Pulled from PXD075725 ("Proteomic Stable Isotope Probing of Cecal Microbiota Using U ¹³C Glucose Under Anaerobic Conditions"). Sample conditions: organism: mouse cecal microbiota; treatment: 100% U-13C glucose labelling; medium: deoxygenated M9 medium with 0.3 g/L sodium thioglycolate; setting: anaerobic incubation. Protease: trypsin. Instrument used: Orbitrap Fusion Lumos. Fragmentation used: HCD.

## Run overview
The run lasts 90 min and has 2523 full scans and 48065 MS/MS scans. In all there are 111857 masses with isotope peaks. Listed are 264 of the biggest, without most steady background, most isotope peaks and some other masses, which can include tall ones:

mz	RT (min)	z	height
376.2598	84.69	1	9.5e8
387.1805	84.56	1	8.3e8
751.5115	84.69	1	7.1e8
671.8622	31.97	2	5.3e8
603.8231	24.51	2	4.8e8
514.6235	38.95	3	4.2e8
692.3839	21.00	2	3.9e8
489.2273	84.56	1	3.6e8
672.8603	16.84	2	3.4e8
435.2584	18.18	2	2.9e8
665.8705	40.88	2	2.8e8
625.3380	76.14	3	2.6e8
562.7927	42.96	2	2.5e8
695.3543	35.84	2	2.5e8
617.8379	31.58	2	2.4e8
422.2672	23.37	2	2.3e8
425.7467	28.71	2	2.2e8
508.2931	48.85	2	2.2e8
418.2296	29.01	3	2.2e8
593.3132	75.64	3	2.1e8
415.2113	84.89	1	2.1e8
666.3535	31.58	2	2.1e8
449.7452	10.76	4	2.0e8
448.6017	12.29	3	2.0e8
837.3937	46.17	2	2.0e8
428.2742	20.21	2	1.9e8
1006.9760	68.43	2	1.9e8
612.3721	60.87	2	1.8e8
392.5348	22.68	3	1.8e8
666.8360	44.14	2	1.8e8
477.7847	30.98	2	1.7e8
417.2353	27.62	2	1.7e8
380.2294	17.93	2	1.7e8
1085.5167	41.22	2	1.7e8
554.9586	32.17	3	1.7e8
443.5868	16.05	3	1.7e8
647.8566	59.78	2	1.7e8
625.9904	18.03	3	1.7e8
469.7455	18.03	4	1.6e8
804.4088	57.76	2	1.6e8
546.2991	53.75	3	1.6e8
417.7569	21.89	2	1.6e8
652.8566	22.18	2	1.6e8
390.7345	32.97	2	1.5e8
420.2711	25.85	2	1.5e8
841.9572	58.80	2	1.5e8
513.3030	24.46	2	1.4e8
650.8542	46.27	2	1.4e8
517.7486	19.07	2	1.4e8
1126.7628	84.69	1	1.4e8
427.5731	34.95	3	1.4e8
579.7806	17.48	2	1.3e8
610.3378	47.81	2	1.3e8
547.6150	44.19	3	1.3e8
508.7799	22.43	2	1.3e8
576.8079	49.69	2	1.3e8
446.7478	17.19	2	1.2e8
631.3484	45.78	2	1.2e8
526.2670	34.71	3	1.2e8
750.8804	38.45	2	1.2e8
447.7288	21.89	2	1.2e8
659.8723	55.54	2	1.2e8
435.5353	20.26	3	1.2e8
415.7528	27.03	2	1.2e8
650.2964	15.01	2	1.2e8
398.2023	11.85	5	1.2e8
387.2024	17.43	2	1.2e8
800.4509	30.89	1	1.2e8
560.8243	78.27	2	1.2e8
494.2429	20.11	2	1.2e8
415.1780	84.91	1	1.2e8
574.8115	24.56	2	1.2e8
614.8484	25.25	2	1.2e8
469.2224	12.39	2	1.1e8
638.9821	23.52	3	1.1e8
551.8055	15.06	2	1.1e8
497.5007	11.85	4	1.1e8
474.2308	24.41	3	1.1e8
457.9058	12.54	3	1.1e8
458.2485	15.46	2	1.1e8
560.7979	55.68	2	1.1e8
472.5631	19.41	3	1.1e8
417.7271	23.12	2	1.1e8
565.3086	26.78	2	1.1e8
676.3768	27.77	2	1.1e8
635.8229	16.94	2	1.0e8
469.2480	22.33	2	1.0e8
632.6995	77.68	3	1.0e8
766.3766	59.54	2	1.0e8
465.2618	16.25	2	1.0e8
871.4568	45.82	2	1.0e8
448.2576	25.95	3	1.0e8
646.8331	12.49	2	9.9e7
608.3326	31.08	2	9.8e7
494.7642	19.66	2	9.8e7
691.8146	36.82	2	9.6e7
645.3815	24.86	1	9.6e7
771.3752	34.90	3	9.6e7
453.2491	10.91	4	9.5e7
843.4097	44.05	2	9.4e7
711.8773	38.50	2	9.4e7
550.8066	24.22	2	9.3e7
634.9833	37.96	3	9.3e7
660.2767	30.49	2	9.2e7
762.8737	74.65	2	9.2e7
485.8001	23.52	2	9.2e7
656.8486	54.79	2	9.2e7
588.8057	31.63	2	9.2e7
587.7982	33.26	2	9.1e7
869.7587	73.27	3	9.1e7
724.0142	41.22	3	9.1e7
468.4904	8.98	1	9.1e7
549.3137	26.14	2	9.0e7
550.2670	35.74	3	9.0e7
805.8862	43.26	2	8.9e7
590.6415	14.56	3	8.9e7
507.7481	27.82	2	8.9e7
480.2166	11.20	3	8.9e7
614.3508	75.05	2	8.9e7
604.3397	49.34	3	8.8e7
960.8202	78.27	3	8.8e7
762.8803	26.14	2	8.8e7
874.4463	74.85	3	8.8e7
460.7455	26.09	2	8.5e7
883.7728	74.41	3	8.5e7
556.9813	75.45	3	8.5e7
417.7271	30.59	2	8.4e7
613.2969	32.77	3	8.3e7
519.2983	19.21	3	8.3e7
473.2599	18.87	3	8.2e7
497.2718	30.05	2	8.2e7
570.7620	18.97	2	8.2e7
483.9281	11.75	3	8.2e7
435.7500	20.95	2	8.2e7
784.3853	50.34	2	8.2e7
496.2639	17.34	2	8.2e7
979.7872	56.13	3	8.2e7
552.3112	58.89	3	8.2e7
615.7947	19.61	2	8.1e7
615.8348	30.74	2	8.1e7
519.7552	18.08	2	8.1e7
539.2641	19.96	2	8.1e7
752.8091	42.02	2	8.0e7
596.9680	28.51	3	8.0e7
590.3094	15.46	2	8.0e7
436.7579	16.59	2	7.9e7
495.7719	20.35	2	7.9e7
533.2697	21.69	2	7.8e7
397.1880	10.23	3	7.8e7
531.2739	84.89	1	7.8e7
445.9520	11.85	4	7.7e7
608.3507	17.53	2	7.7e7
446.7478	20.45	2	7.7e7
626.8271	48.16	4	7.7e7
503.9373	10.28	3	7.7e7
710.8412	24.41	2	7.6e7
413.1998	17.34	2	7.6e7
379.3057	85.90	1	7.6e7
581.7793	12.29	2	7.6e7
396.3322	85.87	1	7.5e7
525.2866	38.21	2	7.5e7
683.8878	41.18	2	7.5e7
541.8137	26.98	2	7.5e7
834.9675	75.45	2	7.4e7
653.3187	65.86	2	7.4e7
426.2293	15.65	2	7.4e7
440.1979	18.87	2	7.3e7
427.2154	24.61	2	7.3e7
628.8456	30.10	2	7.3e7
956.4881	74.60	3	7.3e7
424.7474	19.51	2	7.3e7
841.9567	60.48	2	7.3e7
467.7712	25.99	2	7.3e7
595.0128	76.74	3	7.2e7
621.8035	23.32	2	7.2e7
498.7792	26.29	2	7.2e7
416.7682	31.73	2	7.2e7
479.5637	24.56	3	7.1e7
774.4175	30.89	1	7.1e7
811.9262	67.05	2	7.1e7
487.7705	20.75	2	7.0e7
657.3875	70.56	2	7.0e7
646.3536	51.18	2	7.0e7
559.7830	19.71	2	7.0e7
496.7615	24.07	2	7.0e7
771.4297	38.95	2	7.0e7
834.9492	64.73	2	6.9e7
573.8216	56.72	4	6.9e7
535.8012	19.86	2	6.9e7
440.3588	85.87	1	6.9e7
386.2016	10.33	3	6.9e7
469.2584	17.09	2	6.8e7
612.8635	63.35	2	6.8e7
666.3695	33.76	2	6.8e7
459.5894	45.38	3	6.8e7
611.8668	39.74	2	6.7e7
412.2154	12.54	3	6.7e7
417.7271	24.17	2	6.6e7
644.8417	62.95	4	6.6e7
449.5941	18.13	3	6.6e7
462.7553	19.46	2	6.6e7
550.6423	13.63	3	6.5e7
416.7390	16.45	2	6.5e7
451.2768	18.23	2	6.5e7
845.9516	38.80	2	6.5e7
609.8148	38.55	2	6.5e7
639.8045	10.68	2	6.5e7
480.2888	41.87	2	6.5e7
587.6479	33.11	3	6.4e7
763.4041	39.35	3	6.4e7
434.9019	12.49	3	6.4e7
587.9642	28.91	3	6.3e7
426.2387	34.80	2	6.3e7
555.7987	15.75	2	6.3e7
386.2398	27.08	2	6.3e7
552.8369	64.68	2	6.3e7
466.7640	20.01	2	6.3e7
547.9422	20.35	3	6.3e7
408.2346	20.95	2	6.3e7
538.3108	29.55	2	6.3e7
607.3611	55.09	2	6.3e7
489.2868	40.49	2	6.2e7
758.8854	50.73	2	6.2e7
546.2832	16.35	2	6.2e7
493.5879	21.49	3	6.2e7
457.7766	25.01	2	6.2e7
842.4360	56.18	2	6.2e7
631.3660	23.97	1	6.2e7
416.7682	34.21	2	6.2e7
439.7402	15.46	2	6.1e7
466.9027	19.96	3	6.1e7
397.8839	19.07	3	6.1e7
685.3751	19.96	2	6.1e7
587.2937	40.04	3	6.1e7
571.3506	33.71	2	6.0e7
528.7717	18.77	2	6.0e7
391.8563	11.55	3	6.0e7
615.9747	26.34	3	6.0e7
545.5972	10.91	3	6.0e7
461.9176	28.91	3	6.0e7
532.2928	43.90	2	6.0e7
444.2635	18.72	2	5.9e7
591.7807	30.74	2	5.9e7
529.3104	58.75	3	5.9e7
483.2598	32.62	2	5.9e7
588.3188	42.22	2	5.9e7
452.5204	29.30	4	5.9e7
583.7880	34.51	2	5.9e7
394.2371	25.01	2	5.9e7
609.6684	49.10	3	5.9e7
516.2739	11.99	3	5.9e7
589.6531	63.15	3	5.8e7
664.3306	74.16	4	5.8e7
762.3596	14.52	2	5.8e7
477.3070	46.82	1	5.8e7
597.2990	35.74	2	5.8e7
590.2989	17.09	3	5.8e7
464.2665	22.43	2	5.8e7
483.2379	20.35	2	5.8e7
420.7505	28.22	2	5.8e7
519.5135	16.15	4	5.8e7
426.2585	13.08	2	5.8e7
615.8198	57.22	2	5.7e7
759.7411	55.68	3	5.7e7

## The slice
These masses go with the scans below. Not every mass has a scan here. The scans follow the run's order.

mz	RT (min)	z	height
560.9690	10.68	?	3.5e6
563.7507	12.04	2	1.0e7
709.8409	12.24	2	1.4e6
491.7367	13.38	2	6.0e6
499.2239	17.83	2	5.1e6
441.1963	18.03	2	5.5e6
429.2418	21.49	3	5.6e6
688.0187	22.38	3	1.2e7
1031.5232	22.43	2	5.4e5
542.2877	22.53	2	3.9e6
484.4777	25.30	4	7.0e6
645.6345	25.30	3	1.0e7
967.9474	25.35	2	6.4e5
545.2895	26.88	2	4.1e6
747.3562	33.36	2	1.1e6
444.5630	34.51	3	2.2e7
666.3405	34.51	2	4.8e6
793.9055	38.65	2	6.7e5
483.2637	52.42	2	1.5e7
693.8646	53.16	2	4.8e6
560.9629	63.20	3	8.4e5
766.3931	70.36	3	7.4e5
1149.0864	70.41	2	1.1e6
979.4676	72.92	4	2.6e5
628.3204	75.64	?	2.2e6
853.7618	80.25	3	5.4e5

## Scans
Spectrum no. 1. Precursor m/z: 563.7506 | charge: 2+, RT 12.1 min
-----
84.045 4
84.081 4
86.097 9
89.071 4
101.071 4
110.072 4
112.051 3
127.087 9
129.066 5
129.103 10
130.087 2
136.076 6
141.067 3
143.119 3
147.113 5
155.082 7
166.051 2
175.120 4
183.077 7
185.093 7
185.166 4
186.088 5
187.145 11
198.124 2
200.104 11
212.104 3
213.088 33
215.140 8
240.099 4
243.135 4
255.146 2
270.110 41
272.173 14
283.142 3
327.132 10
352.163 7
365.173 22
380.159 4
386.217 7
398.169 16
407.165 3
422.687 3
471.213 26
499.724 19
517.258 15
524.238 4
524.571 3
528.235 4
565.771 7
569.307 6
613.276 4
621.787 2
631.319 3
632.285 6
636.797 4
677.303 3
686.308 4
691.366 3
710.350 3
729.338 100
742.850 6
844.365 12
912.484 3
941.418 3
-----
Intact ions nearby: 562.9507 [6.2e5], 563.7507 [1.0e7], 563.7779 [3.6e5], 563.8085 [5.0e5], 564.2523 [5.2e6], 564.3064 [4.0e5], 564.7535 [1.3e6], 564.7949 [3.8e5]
Putative IDs:
#1 AGGPDPDMNPR (almost certain)
Fragment annotation: 101.071 is a2; 127.087 is internal-GP-28; 129.066 is b2; 155.082 is internal-GP; 175.120 is y1; 185.093 is internal-PD-28; 186.088 is b3; 212.104 is internal-NP; 213.088 is internal-PD; 255.146 is y2-17; 270.110 is internal-GPD; 272.173 is y2; 283.142 is b4; 327.132 is internal-GGPD; 365.173 is y6^2; 380.159 is b5-18; 386.217 is y3; 398.169 is b5; 422.687 is y7^2; 471.213 is y8^2; 499.724 is y9^2; 517.258 is y4; 528.235 is y10^2; 632.285 is y5; 729.338 is y6; 844.365 is y7; 941.418 is y8

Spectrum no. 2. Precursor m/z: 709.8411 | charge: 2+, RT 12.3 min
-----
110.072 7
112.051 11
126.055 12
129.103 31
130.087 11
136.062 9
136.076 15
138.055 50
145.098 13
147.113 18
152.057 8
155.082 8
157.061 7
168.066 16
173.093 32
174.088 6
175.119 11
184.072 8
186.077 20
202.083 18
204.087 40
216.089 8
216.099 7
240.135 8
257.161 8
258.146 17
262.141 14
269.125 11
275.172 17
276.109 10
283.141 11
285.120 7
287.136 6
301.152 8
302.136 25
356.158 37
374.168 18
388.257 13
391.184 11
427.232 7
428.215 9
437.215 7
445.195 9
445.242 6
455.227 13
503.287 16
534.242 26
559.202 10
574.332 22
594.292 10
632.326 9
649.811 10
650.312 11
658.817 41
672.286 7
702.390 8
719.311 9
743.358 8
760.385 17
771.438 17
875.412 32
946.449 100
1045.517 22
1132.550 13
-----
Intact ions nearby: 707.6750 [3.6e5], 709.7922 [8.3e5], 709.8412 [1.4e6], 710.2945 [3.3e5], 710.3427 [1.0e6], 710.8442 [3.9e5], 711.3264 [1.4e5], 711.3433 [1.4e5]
Putative IDs:
#1 ATNSVADQEDIQK (almost certain)
Fragment annotation: 129.103 is y1-18; 130.087 is y1-17; 145.098 is a2; 147.113 is y1; 155.082 is b2-18; 173.093 is b2; 174.088 is internal-NS-28; 184.072 is internal-NS-18; 202.083 is internal-NS; 216.099 is internal-TN; 257.161 is y2-18; 258.146 is y2-17; 269.125 is b3-18; 275.172 is y2; 283.141 is internal-NSV-18; 287.136 is b3; 301.152 is internal-NSV; 356.158 is b4-18; 374.168 is b4; 388.257 is y3; 455.227 is b5-18; 503.287 is y4; 632.326 is y5; 743.358 is y6-17; 760.385 is y6; 875.412 is y7; 946.449 is y8; 1045.517 is y9; 1132.550 is y10

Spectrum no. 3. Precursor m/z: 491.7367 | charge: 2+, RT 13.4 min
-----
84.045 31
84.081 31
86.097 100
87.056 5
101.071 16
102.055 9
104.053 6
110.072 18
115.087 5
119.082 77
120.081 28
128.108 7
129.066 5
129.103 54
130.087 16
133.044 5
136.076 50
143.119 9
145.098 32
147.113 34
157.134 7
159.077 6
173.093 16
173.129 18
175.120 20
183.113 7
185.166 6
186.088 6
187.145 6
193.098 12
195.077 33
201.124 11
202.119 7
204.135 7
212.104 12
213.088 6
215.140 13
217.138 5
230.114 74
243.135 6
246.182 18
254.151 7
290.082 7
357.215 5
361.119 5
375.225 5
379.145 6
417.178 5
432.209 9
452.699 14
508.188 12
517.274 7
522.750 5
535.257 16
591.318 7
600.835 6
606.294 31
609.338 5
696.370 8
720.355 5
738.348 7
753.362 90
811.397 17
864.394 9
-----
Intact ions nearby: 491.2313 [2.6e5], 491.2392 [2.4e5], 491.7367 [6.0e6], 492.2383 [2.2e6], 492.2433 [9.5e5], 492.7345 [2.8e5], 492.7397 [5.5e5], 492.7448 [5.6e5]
Putative IDs:
#1 TQFAC[+57.0215]EVK (almost certain)
Fragment annotation: 84.045 is imm(E-18); 84.081 is imm(K-17); 101.071 is imm(Q); 102.055 is imm(E); 120.081 is imm(F); 129.103 is y1-18; 130.087 is y1-17; 133.044 is imm(C(cam)); 147.113 is y1; 202.119 is a2; 212.104 is b2-18; 213.088 is b2-17; 230.114 is b2; 246.182 is y2; 357.215 is y3-18; 361.119 is internal-AC[+57.0215]E; 375.225 is y3; 379.145 is internal-FAC[+57.0215]; 432.209 is y7-18^2; 508.188 is internal-FAC[+57.0215]E; 535.257 is y4; 606.294 is y5; 753.362 is y6; 864.394 is y7-17

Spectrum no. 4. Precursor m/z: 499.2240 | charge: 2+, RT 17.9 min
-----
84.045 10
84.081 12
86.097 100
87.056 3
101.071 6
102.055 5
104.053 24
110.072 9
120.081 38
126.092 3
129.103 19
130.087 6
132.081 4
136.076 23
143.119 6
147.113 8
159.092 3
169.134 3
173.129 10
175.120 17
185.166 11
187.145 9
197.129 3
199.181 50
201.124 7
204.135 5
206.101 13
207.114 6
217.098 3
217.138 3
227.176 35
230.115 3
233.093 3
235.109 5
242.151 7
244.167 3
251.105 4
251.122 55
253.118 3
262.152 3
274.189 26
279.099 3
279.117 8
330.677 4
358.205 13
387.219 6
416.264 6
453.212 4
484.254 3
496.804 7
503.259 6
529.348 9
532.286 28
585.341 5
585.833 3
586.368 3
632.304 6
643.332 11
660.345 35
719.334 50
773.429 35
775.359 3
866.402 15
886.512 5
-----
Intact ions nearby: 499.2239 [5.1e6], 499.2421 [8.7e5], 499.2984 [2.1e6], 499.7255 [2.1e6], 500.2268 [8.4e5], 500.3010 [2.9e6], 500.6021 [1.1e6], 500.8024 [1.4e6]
Putative IDs:
#1 MFSENDVR (almost certain)
Fragment annotation: 84.045 is imm(E-18); 87.056 is imm(N); 102.055 is imm(E); 104.053 is imm(M); 120.081 is imm(F); 175.120 is y1; 251.122 is a2; 274.189 is y2; 279.117 is b2; 503.259 is y4; 632.304 is y5; 719.334 is y6; 866.402 is y7

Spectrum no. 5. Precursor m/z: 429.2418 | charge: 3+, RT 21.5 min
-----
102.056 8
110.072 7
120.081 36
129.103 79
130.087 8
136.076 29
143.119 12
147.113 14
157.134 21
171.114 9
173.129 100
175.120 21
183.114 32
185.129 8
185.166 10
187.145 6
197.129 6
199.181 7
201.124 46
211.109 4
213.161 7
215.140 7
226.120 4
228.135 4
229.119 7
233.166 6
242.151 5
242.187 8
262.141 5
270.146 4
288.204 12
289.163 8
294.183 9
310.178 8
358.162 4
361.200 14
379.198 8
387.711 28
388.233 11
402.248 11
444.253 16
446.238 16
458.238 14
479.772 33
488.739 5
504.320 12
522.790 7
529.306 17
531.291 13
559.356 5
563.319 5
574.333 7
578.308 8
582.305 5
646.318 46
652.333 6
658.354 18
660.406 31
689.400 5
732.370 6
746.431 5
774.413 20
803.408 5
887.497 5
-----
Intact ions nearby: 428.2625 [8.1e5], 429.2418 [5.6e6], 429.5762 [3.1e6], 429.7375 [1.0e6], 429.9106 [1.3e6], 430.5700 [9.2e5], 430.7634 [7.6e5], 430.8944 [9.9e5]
Putative IDs: unknown

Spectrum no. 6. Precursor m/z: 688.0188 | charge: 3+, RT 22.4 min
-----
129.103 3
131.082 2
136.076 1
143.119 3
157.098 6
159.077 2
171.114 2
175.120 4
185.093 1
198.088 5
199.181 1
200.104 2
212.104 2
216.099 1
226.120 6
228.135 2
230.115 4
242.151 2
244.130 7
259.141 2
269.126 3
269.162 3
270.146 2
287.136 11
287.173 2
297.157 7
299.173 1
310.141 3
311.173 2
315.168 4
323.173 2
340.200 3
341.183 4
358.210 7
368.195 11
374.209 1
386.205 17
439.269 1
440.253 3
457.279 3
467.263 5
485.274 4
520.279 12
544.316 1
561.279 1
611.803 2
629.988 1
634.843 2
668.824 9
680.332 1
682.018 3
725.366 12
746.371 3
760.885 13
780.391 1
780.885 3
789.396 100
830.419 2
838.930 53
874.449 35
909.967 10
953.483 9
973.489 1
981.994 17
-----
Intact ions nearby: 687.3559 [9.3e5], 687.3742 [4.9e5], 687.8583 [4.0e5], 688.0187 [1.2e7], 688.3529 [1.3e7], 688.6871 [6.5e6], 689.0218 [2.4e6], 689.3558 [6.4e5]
Putative IDs:
#1 VGSAAVGAINTGSNQQRFER (almost certain)
Fragment annotation: 129.103 is a2; 131.082 is internal-SA-28; 143.119 is internal-AV-28; 157.098 is b2; 159.077 is internal-SA; 171.114 is internal-AV; 175.120 is y1; 198.088 is internal-NT-18; 212.104 is internal-SAA-18; 216.099 is internal-NT; 226.120 is y3^2; 228.135 is internal-IN; 230.115 is internal-SAA; 242.151 is internal-AAV; 244.130 is b3; 287.136 is y2-17; 287.173 is a4; 297.157 is b4-18; 299.173 is internal-AIN; 315.168 is b4; 358.210 is a5; 386.205 is b5; 457.279 is a6; 467.263 is b6-18; 485.274 is b6; 561.279 is y9^2; 611.803 is y10^2; 668.824 is y11^2; 682.018 is precursor-18^3; 725.366 is y12^2; 760.885 is y13^2; 780.391 is y14-18^2; 780.885 is y14-17^2; 789.396 is y14^2; 830.419 is y15-17^2; 838.930 is y15^2; 874.449 is y16^2; 909.967 is y17^2; 953.483 is y18^2; 973.489 is y19-17^2; 981.994 is y19^2

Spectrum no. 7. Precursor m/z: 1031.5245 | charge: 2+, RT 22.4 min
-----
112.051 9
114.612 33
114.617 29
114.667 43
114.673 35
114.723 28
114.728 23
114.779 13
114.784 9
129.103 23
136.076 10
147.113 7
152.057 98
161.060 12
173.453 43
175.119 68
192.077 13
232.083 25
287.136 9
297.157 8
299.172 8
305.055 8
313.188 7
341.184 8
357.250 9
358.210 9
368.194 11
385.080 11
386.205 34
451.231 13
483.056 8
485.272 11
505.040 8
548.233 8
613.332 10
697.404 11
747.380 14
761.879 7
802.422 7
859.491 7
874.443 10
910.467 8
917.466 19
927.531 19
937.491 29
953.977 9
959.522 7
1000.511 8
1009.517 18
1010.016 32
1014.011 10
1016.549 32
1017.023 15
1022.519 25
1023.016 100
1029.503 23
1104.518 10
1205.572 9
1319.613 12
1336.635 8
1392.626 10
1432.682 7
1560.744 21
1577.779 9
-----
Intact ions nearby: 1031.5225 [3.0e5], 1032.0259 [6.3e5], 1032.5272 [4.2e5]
The same neutral mass as scan 6, in a different charge state and at about the same time. Recurring here: that scan's b5, b6, y1 and y16^2.
Putative IDs:
#1 VGSAAVGAINTGSNQQRFER (highly likely)
Fragment annotation: 129.103 is a2; 175.119 is y1; 287.136 is y2-17; 297.157 is b4-18; 299.172 is internal-AIN; 358.210 is a5; 368.194 is b5-18; 386.205 is b5; 451.231 is y3; 485.272 is b6; 613.332 is b8; 874.443 is y16^2; 1022.519 is precursor-18^2; 1023.016 is precursor-17^2; 1104.518 is y9-17; 1205.572 is y10-17; 1319.613 is y11-17; 1336.635 is y11; 1432.682 is y12-17; 1560.744 is y14-17; 1577.779 is y14

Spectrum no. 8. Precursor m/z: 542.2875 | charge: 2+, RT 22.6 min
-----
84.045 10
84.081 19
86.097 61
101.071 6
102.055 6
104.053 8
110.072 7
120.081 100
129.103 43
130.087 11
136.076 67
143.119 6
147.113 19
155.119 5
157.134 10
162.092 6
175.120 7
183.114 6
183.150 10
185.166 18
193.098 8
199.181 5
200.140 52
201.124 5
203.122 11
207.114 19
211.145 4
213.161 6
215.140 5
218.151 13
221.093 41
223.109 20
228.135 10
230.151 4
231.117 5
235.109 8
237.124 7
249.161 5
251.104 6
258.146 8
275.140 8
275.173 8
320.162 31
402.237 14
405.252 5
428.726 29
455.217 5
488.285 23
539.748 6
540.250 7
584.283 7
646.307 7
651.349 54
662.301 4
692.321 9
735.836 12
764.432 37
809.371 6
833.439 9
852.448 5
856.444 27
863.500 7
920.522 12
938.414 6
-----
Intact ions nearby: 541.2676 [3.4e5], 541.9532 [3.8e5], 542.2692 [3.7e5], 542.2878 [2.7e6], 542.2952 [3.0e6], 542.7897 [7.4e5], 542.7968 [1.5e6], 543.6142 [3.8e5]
Putative IDs:
#1 NIPIEDPTGK (highly likely)
Fragment annotation: 84.045 is imm(E-18); 84.081 is imm(K-17); 86.097 is imm(L/I); 102.055 is imm(E); 129.103 is y1-18; 130.087 is y1-17; 147.113 is y1; 200.140 is a2; 228.135 is b2; 402.237 is y4; 428.726 is y8^2; 455.217 is internal-PIED; 646.307 is y6; 856.444 is y8

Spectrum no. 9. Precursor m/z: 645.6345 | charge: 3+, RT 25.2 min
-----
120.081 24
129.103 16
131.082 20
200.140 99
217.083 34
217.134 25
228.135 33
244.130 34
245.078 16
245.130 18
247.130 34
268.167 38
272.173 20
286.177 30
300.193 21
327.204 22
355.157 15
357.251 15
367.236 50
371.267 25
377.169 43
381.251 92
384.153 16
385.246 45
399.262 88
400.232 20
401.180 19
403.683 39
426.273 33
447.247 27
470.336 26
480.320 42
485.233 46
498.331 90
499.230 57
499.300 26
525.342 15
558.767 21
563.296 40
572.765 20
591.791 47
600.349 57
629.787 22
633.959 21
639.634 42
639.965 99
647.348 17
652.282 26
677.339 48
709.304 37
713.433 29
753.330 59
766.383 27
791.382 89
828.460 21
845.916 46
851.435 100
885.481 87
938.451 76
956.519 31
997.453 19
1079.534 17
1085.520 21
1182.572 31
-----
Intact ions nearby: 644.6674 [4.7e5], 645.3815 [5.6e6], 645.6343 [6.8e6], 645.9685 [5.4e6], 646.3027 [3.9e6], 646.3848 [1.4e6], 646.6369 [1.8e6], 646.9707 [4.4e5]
Putative IDs:
#1 DEGGRHTPFFNNYRPQ (almost certain)
Fragment annotation: 120.081 is imm(F); 217.083 is a2; 244.130 is y2; 245.078 is b2; 377.169 is b7^2; 400.232 is y3; 499.230 is b9^2; 563.296 is y4; 572.765 is b10^2; 591.791 is y9^2; 629.787 is b11^2; 639.634 is precursor-18^3; 639.965 is precursor-17^3; 652.282 is b6; 677.339 is y5; 753.330 is b7; 791.382 is y6; 845.916 is y14^2; 938.451 is y7; 997.453 is b9; 1085.520 is y8; 1182.572 is y9

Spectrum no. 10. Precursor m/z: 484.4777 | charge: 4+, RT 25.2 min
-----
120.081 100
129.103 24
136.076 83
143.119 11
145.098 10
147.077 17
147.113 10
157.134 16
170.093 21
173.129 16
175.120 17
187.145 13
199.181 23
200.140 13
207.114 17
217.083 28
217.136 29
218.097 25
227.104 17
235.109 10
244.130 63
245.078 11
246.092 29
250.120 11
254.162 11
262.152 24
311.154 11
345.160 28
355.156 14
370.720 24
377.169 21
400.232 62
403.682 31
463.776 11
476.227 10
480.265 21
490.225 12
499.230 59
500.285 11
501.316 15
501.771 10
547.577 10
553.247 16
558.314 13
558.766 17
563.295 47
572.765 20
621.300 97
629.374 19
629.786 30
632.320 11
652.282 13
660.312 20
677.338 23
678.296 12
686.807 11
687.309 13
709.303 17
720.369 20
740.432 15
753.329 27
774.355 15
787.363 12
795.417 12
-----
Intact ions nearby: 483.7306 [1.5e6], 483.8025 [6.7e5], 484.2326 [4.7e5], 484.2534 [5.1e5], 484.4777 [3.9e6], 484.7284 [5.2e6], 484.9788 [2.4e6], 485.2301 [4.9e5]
The same neutral mass as scan 9, at another charge and at about the same time. Shared peaks include that scan's b7^2, b9^2, b10^2, b11^2, y2, y3, y4 and y5.
Putative IDs:
#1 DEGGRHTPFFNNYRPQ (almost certain)
Fragment annotation: 120.081 is imm(F); 136.076 is imm(Y); 147.077 is y1; 217.083 is a2; 218.097 is b6^3; 227.104 is y2-17; 244.130 is y2; 245.078 is b2; 254.162 is internal-RP; 377.169 is b7^2; 400.232 is y3; 490.225 is b9-18^2; 499.230 is b9^2; 563.295 is y4; 572.765 is b10^2; 629.786 is b11^2; 652.282 is b6; 660.312 is y5-17; 677.338 is y5; 678.296 is b12-17^2; 686.807 is b12^2; 687.309 is b12^2 isotope; 753.329 is b7; 774.355 is y6-17

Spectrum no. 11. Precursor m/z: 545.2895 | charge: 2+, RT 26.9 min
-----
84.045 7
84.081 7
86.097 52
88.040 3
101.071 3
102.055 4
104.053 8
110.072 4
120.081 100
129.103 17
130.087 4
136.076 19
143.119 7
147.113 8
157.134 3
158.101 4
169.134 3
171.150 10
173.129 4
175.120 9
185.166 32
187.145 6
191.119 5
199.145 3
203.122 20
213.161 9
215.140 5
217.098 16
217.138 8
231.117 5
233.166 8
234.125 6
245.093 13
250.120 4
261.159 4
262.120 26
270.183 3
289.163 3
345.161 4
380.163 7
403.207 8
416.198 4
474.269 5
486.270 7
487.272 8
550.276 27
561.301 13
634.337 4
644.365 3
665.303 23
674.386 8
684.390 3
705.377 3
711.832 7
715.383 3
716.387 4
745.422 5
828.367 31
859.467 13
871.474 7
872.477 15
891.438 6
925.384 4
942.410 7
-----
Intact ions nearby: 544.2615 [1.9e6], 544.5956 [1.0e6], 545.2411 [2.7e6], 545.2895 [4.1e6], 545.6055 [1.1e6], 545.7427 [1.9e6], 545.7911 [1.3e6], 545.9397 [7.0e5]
Putative IDs:
#1 MVNAISGIER (almost certain)
Fragment annotation: 84.045 is imm(E-18); 86.097 is imm(L/I); 102.055 is imm(E); 104.053 is imm(M); 175.120 is y1; 203.122 is a2; 231.117 is b2; 345.161 is b3; 416.198 is b4; 474.269 is y4; 561.301 is y5; 674.386 is y6; 745.422 is y7; 859.467 is y8
Probable co-eluting peptide: FNYDFNNR/2 at m/z 545.24, with 262.120 is b2; 289.163 is y2; 403.207 is y3; 550.276 is y4; 665.303 is y5; 828.367 is y6; 942.410 is y7

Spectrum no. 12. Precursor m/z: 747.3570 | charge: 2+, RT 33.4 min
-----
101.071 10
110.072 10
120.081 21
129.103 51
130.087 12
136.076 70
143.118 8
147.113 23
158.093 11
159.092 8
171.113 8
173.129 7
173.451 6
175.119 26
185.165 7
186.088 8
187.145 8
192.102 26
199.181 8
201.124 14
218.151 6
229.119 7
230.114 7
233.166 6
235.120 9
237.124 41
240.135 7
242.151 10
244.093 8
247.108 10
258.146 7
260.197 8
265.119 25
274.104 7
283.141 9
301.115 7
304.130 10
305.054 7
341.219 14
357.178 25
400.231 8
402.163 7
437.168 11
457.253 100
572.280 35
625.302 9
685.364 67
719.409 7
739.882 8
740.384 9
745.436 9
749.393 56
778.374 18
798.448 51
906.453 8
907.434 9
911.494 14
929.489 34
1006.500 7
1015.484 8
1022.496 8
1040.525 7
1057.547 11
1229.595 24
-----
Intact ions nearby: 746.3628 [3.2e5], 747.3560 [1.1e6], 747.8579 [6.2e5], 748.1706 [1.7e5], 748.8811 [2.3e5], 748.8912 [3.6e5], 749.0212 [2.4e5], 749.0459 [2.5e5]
Putative IDs:
#1 YTGDQMILDGPQR (almost certain)
Fragment annotation: 101.071 is imm(Q); 136.076 is imm(Y); 158.093 is y1-17; 175.119 is y1; 201.124 is internal-LD-28; 229.119 is internal-LD; 237.124 is a2; 244.093 is internal-DQ; 247.108 is b2-18; 265.119 is b2; 274.104 is internal-TGD; 283.141 is internal-GPQ; 301.115 is internal-GDQ; 304.130 is b3-18; 400.231 is y3; 402.163 is internal-TGDQ; 437.168 is b4; 457.253 is y4; 572.280 is y5; 685.364 is y6; 798.448 is y7; 929.489 is y8; 1040.525 is y9-17; 1057.547 is y9; 1229.595 is y11

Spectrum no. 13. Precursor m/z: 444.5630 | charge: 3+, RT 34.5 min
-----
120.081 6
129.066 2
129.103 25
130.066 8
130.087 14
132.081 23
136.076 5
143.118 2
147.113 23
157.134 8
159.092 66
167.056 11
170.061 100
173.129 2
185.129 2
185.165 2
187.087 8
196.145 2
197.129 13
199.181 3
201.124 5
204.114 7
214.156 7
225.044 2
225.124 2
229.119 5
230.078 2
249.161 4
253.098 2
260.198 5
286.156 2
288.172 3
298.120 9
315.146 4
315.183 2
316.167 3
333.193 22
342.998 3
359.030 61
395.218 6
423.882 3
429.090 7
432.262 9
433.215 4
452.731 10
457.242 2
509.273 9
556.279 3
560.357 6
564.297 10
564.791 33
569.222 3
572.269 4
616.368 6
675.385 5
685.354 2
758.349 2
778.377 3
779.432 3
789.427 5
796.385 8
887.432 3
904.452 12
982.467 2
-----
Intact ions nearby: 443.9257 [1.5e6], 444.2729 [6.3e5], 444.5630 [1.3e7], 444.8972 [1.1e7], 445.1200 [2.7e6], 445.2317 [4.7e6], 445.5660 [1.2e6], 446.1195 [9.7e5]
Putative IDs:
#1 WQIDNDKVWK (almost certain)
Fragment annotation: 129.103 is y1-18; 130.087 is y1-17; 147.113 is y1; 159.092 is imm(W); 298.120 is b2-17; 315.146 is b2; 315.183 is y2-18; 316.167 is y2-17; 333.193 is y2; 395.218 is y6^2; 432.262 is y3; 452.731 is y7^2; 457.242 is internal-NDKV; 509.273 is y8^2; 560.357 is y4; 564.297 is y9-18^2; 564.791 is y9-17^2; 675.385 is y5; 789.427 is y6; 887.432 is y7-17; 904.452 is y7; 982.467 is b8-17

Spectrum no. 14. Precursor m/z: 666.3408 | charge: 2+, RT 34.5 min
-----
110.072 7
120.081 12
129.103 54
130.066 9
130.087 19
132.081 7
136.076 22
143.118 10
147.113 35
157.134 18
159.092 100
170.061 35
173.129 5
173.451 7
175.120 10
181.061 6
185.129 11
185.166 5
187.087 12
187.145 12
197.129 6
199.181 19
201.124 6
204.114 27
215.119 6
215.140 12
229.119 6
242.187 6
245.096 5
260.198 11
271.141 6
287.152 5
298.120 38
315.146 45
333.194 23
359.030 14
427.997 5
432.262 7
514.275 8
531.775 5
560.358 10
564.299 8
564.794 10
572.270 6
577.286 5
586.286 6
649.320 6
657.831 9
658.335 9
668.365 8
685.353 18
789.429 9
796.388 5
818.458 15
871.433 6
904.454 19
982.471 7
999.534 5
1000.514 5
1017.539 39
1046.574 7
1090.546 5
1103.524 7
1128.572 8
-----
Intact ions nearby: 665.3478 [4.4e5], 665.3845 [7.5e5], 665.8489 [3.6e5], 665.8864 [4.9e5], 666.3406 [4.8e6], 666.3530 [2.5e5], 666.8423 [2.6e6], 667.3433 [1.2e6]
Same neutral mass as scan 13, in a different charge state and at about the same time. Recurring here: scan 13's b2, y1, y2, y3, y4, y6 and y7.
Putative IDs:
#1 WQIDNDKVWK (almost certain)
Fragment annotation: 129.103 is y1-18; 130.087 is y1-17; 147.113 is y1; 159.092 is imm(W); 201.124 is internal-ID-28; 229.119 is internal-ID; 287.152 is a2; 298.120 is b2-17; 315.146 is b2; 333.194 is y2; 432.262 is y3; 560.358 is y4; 564.299 is y9-18^2; 564.794 is y9-17^2; 657.831 is precursor-17^2; 658.335 is precursor-17^2 isotope; 789.429 is y6; 904.454 is y7; 982.471 is b8-17; 999.534 is y8-18; 1000.514 is y8-17; 1017.539 is y8; 1128.572 is y9-17

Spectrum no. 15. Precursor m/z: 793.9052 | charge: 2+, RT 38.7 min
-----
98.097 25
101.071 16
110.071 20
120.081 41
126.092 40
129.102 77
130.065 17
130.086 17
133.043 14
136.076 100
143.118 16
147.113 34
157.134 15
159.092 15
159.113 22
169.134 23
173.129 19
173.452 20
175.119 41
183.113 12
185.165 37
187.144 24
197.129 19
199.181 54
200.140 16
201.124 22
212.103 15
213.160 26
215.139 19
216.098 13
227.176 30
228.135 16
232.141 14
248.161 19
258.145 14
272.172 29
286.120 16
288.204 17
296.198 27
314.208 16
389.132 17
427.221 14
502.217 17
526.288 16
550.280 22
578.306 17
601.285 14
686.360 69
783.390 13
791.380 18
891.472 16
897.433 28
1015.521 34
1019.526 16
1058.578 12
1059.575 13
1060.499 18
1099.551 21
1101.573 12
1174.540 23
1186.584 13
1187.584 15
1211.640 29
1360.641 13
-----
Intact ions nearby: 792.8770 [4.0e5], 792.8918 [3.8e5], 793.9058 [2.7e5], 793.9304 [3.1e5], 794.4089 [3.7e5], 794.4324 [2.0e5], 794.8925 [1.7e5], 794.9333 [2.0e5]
Putative IDs:
#1 LLSVNYNSGEYVTK (almost certain)
Fragment annotation: 129.102 is y1-18; 130.086 is y1-17; 136.076 is imm(Y); 147.113 is y1; 199.181 is a2; 227.176 is b2; 248.161 is y2; 296.198 is b3-18; 314.208 is b3; 783.390 is y7; 897.433 is y8; 1060.499 is y9; 1174.540 is y10; 1360.641 is y12

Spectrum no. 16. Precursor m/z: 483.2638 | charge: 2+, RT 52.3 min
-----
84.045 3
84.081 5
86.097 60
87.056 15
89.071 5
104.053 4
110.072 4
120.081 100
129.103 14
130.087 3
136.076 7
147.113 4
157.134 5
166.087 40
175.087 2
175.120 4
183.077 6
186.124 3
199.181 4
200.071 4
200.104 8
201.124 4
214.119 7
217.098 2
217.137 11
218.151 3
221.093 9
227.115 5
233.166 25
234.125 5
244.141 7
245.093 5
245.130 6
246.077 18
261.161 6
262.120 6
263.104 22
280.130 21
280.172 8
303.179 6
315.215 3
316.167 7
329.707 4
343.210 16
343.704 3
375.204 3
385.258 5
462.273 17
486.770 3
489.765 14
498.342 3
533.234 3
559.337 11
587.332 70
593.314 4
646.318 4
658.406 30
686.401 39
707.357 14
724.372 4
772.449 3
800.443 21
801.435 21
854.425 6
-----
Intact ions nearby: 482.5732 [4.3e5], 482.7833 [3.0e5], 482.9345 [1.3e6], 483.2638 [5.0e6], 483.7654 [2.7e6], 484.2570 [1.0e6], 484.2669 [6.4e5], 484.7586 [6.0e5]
Putative IDs:
#1 SRVPFVNF (almost certain)
Fragment annotation: 87.056 is imm(N); 120.081 is imm(F); 166.087 is y1; 186.124 is internal-VN-28; 214.119 is internal-VN; 227.115 is b2-17; 244.141 is b2; 245.130 is internal-PF; 262.120 is y2-18; 263.104 is y2-17; 280.130 is y2; 315.215 is a3; 343.210 is b3; 343.704 is b6^2; 559.337 is a5; 587.332 is b5; 658.406 is a6; 686.401 is b6; 772.449 is a7; 800.443 is b7

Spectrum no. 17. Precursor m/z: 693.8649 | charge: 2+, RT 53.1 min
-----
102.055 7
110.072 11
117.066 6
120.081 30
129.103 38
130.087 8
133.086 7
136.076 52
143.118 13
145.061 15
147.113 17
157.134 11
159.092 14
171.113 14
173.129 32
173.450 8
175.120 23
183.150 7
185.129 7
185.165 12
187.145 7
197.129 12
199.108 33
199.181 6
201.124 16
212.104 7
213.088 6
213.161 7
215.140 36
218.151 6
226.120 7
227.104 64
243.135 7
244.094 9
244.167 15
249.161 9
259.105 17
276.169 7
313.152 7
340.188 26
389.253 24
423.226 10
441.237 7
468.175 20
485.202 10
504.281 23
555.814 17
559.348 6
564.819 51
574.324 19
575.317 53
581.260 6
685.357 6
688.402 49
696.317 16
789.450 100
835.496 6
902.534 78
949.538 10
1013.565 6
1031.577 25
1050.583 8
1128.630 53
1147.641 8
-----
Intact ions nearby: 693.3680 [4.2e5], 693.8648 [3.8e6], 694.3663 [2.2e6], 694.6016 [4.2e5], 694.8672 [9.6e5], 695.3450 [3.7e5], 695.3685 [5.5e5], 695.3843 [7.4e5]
Putative IDs:
#1 SGNPELTLADLTR (almost certain)
Fragment annotation: 102.055 is imm(E); 117.066 is a2; 145.061 is b2; 157.134 is internal-LA-28; 175.120 is y1; 185.129 is internal-LA; 187.145 is internal-LT-28; 197.129 is internal-LT-18; 199.108 is internal-PE-28; 212.104 is internal-NP; 215.140 is internal-LT; 227.104 is internal-PE; 243.135 is internal-EL; 259.105 is b3; 276.169 is y2; 340.188 is internal-PEL; 389.253 is y3; 441.237 is internal-PELT; 468.175 is b5-17; 485.202 is b5; 504.281 is y4; 555.814 is y10-18^2; 564.819 is y10^2; 575.317 is y5; 581.260 is b6-17; 685.357 is precursor-17^2; 688.402 is y6; 789.450 is y7; 902.534 is y8; 1013.565 is y9-18; 1031.577 is y9; 1128.630 is y10

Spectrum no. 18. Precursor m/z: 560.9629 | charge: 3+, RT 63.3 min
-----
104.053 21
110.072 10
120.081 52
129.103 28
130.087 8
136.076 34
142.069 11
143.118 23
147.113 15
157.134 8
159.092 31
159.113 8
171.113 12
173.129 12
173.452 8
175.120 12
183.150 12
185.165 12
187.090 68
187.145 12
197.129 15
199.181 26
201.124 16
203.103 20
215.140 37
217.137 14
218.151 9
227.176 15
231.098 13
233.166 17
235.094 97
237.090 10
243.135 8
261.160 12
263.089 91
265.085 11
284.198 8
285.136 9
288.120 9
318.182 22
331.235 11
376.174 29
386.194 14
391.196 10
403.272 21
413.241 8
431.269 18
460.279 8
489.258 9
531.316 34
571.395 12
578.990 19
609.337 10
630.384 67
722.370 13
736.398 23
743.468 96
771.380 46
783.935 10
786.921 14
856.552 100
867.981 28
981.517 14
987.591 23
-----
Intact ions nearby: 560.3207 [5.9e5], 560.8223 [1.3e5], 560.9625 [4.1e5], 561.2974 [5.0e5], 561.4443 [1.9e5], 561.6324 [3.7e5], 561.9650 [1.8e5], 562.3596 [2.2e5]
Putative IDs: none found

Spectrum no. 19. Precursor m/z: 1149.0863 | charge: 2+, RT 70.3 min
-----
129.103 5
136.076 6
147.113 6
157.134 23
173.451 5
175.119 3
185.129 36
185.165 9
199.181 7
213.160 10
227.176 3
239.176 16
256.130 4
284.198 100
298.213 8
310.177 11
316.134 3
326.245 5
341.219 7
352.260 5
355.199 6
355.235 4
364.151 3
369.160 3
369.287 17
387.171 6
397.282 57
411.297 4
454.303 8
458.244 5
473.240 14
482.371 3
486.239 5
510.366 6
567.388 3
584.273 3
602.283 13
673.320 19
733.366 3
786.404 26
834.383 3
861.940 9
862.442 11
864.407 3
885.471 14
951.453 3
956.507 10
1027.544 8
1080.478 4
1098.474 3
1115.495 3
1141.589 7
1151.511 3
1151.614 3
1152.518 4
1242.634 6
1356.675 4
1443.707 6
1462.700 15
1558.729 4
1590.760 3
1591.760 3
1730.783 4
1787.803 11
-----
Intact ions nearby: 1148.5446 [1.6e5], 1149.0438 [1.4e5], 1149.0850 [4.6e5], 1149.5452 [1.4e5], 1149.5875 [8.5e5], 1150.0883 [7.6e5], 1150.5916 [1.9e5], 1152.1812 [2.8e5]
Putative IDs:
#1 ALVIIGGDDSNTNAAVLAEYYK (almost certain)
Fragment annotation: 129.103 is y1-18; 136.076 is imm(Y); 147.113 is y1; 157.134 is a2; 185.129 is b2; 185.165 is internal-LV-28; 199.181 is internal-II-28; 213.160 is internal-LV; 227.176 is internal-II; 284.198 is b3; 310.177 is y2; 326.245 is internal-LVI; 341.219 is internal-IIGG; 355.235 is internal-AAVL; 364.151 is internal-AEY; 369.287 is a4; 397.282 is b4; 473.240 is y3; 482.371 is a5; 510.366 is b5; 567.388 is b6; 584.273 is y4-18; 602.283 is y4; 673.320 is y5; 786.404 is y6; 885.471 is y7; 956.507 is y8; 1027.544 is y9; 1141.589 is y10; 1242.634 is y11; 1356.675 is y12; 1443.707 is y13; 1558.729 is y14; 1730.783 is y16; 1787.803 is y17
Probable co-eluting peptide: MPSAVGYQPTLASEMGMLQER/2 at m/z 1148.54, with 175.119 is y1; 316.134 is b3; 387.171 is b4; 486.239 is b5; 733.366 is y6; 834.383 is b8; 864.407 is y7; 1080.478 is y9; 1462.700 is y13; 1590.760 is y14

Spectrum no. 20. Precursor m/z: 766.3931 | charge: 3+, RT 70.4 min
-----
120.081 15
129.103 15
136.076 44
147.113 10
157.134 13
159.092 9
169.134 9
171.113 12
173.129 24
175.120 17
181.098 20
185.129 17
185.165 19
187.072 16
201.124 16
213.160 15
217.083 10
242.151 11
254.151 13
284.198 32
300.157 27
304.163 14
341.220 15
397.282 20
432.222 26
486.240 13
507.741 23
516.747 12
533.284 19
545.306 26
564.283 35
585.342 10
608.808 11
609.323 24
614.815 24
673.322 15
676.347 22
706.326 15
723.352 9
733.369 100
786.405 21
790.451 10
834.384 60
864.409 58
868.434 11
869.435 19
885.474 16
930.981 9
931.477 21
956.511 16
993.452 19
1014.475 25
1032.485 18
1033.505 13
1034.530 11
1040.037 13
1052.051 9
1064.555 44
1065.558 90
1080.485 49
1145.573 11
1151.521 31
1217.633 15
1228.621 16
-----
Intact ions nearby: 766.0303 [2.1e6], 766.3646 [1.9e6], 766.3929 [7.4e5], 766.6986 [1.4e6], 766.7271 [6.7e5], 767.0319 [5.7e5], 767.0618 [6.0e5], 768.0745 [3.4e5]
Same neutral mass as scan 19, at another charge and at about the same time. Recurring here: scan 19's b2, b3, b4, y1, y5, y6, y7 and y8.
Putative IDs:
#1 ALVIIGGDDSNTNAAVLAEYYK (highly likely)
Fragment annotation: 129.103 is y1-18; 136.076 is imm(Y); 147.113 is y1; 157.134 is a2; 185.129 is b2; 284.198 is b3; 397.282 is b4; 673.322 is y5; 786.405 is y6; 885.474 is y7; 956.511 is y8
Probable co-eluting peptide: MPSAVGYQPTLASEMGMLQER/3 at m/z 766.03, with 175.120 is y1; 304.163 is y2; 432.222 is y3; 486.240 is b5; 545.306 is y4; 676.347 is y5; 706.326 is b7; 733.369 is y6; 834.384 is b8; 864.409 is y7; 993.452 is y8; 1032.485 is b10; 1080.485 is y9; 1145.573 is b11; 1151.521 is y10

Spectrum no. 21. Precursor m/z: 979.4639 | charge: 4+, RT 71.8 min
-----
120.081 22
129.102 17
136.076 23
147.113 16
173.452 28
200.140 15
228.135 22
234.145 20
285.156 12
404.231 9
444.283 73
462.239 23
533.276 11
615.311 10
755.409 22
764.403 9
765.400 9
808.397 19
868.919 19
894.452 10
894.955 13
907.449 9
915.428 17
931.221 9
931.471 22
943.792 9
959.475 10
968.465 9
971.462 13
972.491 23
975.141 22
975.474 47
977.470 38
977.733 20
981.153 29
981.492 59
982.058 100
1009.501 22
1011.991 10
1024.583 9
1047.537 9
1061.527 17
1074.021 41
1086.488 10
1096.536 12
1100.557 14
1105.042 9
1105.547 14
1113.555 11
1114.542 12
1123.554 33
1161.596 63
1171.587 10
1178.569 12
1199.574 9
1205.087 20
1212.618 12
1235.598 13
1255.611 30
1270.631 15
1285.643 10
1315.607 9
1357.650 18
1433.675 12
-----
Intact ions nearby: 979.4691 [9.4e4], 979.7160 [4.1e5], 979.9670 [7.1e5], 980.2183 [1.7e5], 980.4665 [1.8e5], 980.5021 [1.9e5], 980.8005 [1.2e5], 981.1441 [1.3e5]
Putative IDs:
#1 DLMVDRNAFDKIQQAGGYVSFNC[+57.0215]GGAQDANDLPISK (highly likely)
Fragment annotation: 120.081 is imm(F); 129.102 is y1-18; 136.076 is imm(Y); 147.113 is y1; 234.145 is y2; 444.283 is y4; 462.239 is internal-AFDK; 915.428 is b8; 972.491 is y9; 1011.991 is b18^2; 1061.527 is b19^2; 1096.536 is b20-17^2; 1100.557 is y10; 1105.042 is b20^2; 1105.547 is b20^2 isotope; 1114.542 is y31^3; 1171.587 is y11; 1178.569 is b21^2; 1235.598 is b22^2; 1285.643 is y13; 1315.607 is b23^2

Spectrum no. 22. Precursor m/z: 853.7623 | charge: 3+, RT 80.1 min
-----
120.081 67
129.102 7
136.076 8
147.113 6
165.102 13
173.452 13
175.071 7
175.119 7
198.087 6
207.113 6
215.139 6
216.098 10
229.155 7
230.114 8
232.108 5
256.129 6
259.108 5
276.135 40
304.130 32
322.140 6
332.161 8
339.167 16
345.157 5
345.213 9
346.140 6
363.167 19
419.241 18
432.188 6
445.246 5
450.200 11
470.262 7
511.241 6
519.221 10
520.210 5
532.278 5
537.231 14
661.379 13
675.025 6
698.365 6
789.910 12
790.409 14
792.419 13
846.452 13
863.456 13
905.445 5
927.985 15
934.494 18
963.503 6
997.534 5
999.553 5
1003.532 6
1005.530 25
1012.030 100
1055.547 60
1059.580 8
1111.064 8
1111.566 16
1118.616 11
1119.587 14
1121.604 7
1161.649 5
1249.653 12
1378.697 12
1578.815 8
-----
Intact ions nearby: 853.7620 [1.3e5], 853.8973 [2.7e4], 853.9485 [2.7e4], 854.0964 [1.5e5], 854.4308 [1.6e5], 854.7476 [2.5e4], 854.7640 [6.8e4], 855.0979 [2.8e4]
Putative IDs:
#1 SSFQSPAYLSIEMIAAAMGGKPFR (almost certain)
Fragment annotation: 120.081 is imm(F); 136.076 is imm(Y); 175.071 is b2; 175.119 is y1; 198.087 is internal-QS-18; 216.098 is internal-QS; 256.129 is internal-SPA; 276.135 is internal-FQ; 304.130 is b3-18; 322.140 is b3; 332.161 is internal-PAY; 345.157 is internal-AAAM; 363.167 is internal-SFQ; 419.241 is y3; 432.188 is b4-18; 445.246 is internal-PAYL; 450.200 is b4; 519.221 is b5-18; 520.210 is b5-17; 532.278 is internal-PAYLS; 537.231 is b5; 661.379 is y6; 789.910 is y15^2; 790.409 is y15^2 isotope; 792.419 is y7; 846.452 is y16^2; 863.456 is y8; 927.985 is y17^2; 934.494 is y9; 963.503 is y18^2; 1005.530 is y10; 1012.030 is y19^2; 1055.547 is y20^2; 1111.064 is y21-17^2; 1111.566 is y21-17^2 isotope; 1118.616 is y11; 1249.653 is y12; 1378.697 is y13; 1578.815 is y15

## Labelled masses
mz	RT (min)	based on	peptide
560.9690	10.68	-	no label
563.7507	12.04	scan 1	AGGPDPDMNPR
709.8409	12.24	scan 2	ATNSVADQEDIQK
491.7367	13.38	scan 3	TQFAC[+57.0215]EVK
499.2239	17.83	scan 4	MFSENDVR
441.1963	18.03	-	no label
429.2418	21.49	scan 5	no label
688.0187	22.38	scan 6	VGSAAVGAINTGSNQQRFER
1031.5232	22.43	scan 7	VGSAAVGAINTGSNQQRFER
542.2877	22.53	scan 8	NIPIEDPTGK
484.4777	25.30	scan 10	DEGGRHTPFFNNYRPQ
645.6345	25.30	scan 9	DEGGRHTPFFNNYRPQ
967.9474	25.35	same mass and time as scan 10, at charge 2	DEGGRHTPFFNNYRPQ
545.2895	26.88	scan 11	MVNAISGIER
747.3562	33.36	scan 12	YTGDQMILDGPQR
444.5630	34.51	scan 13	WQIDNDKVWK
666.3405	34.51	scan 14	WQIDNDKVWK
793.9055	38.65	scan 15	LLSVNYNSGEYVTK
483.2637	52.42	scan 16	SRVPFVNF
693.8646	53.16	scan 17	SGNPELTLADLTR
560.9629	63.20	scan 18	no label
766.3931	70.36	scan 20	ALVIIGGDDSNTNAAVLAEYYK
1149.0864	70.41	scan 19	ALVIIGGDDSNTNAAVLAEYYK
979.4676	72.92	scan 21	DLMVDRNAFDKIQQAGGYVSFNC[+57.0215]GGAQDANDLPISK
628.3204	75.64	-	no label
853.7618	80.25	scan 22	SSFQSPAYLSIEMIAAAMGGKPFR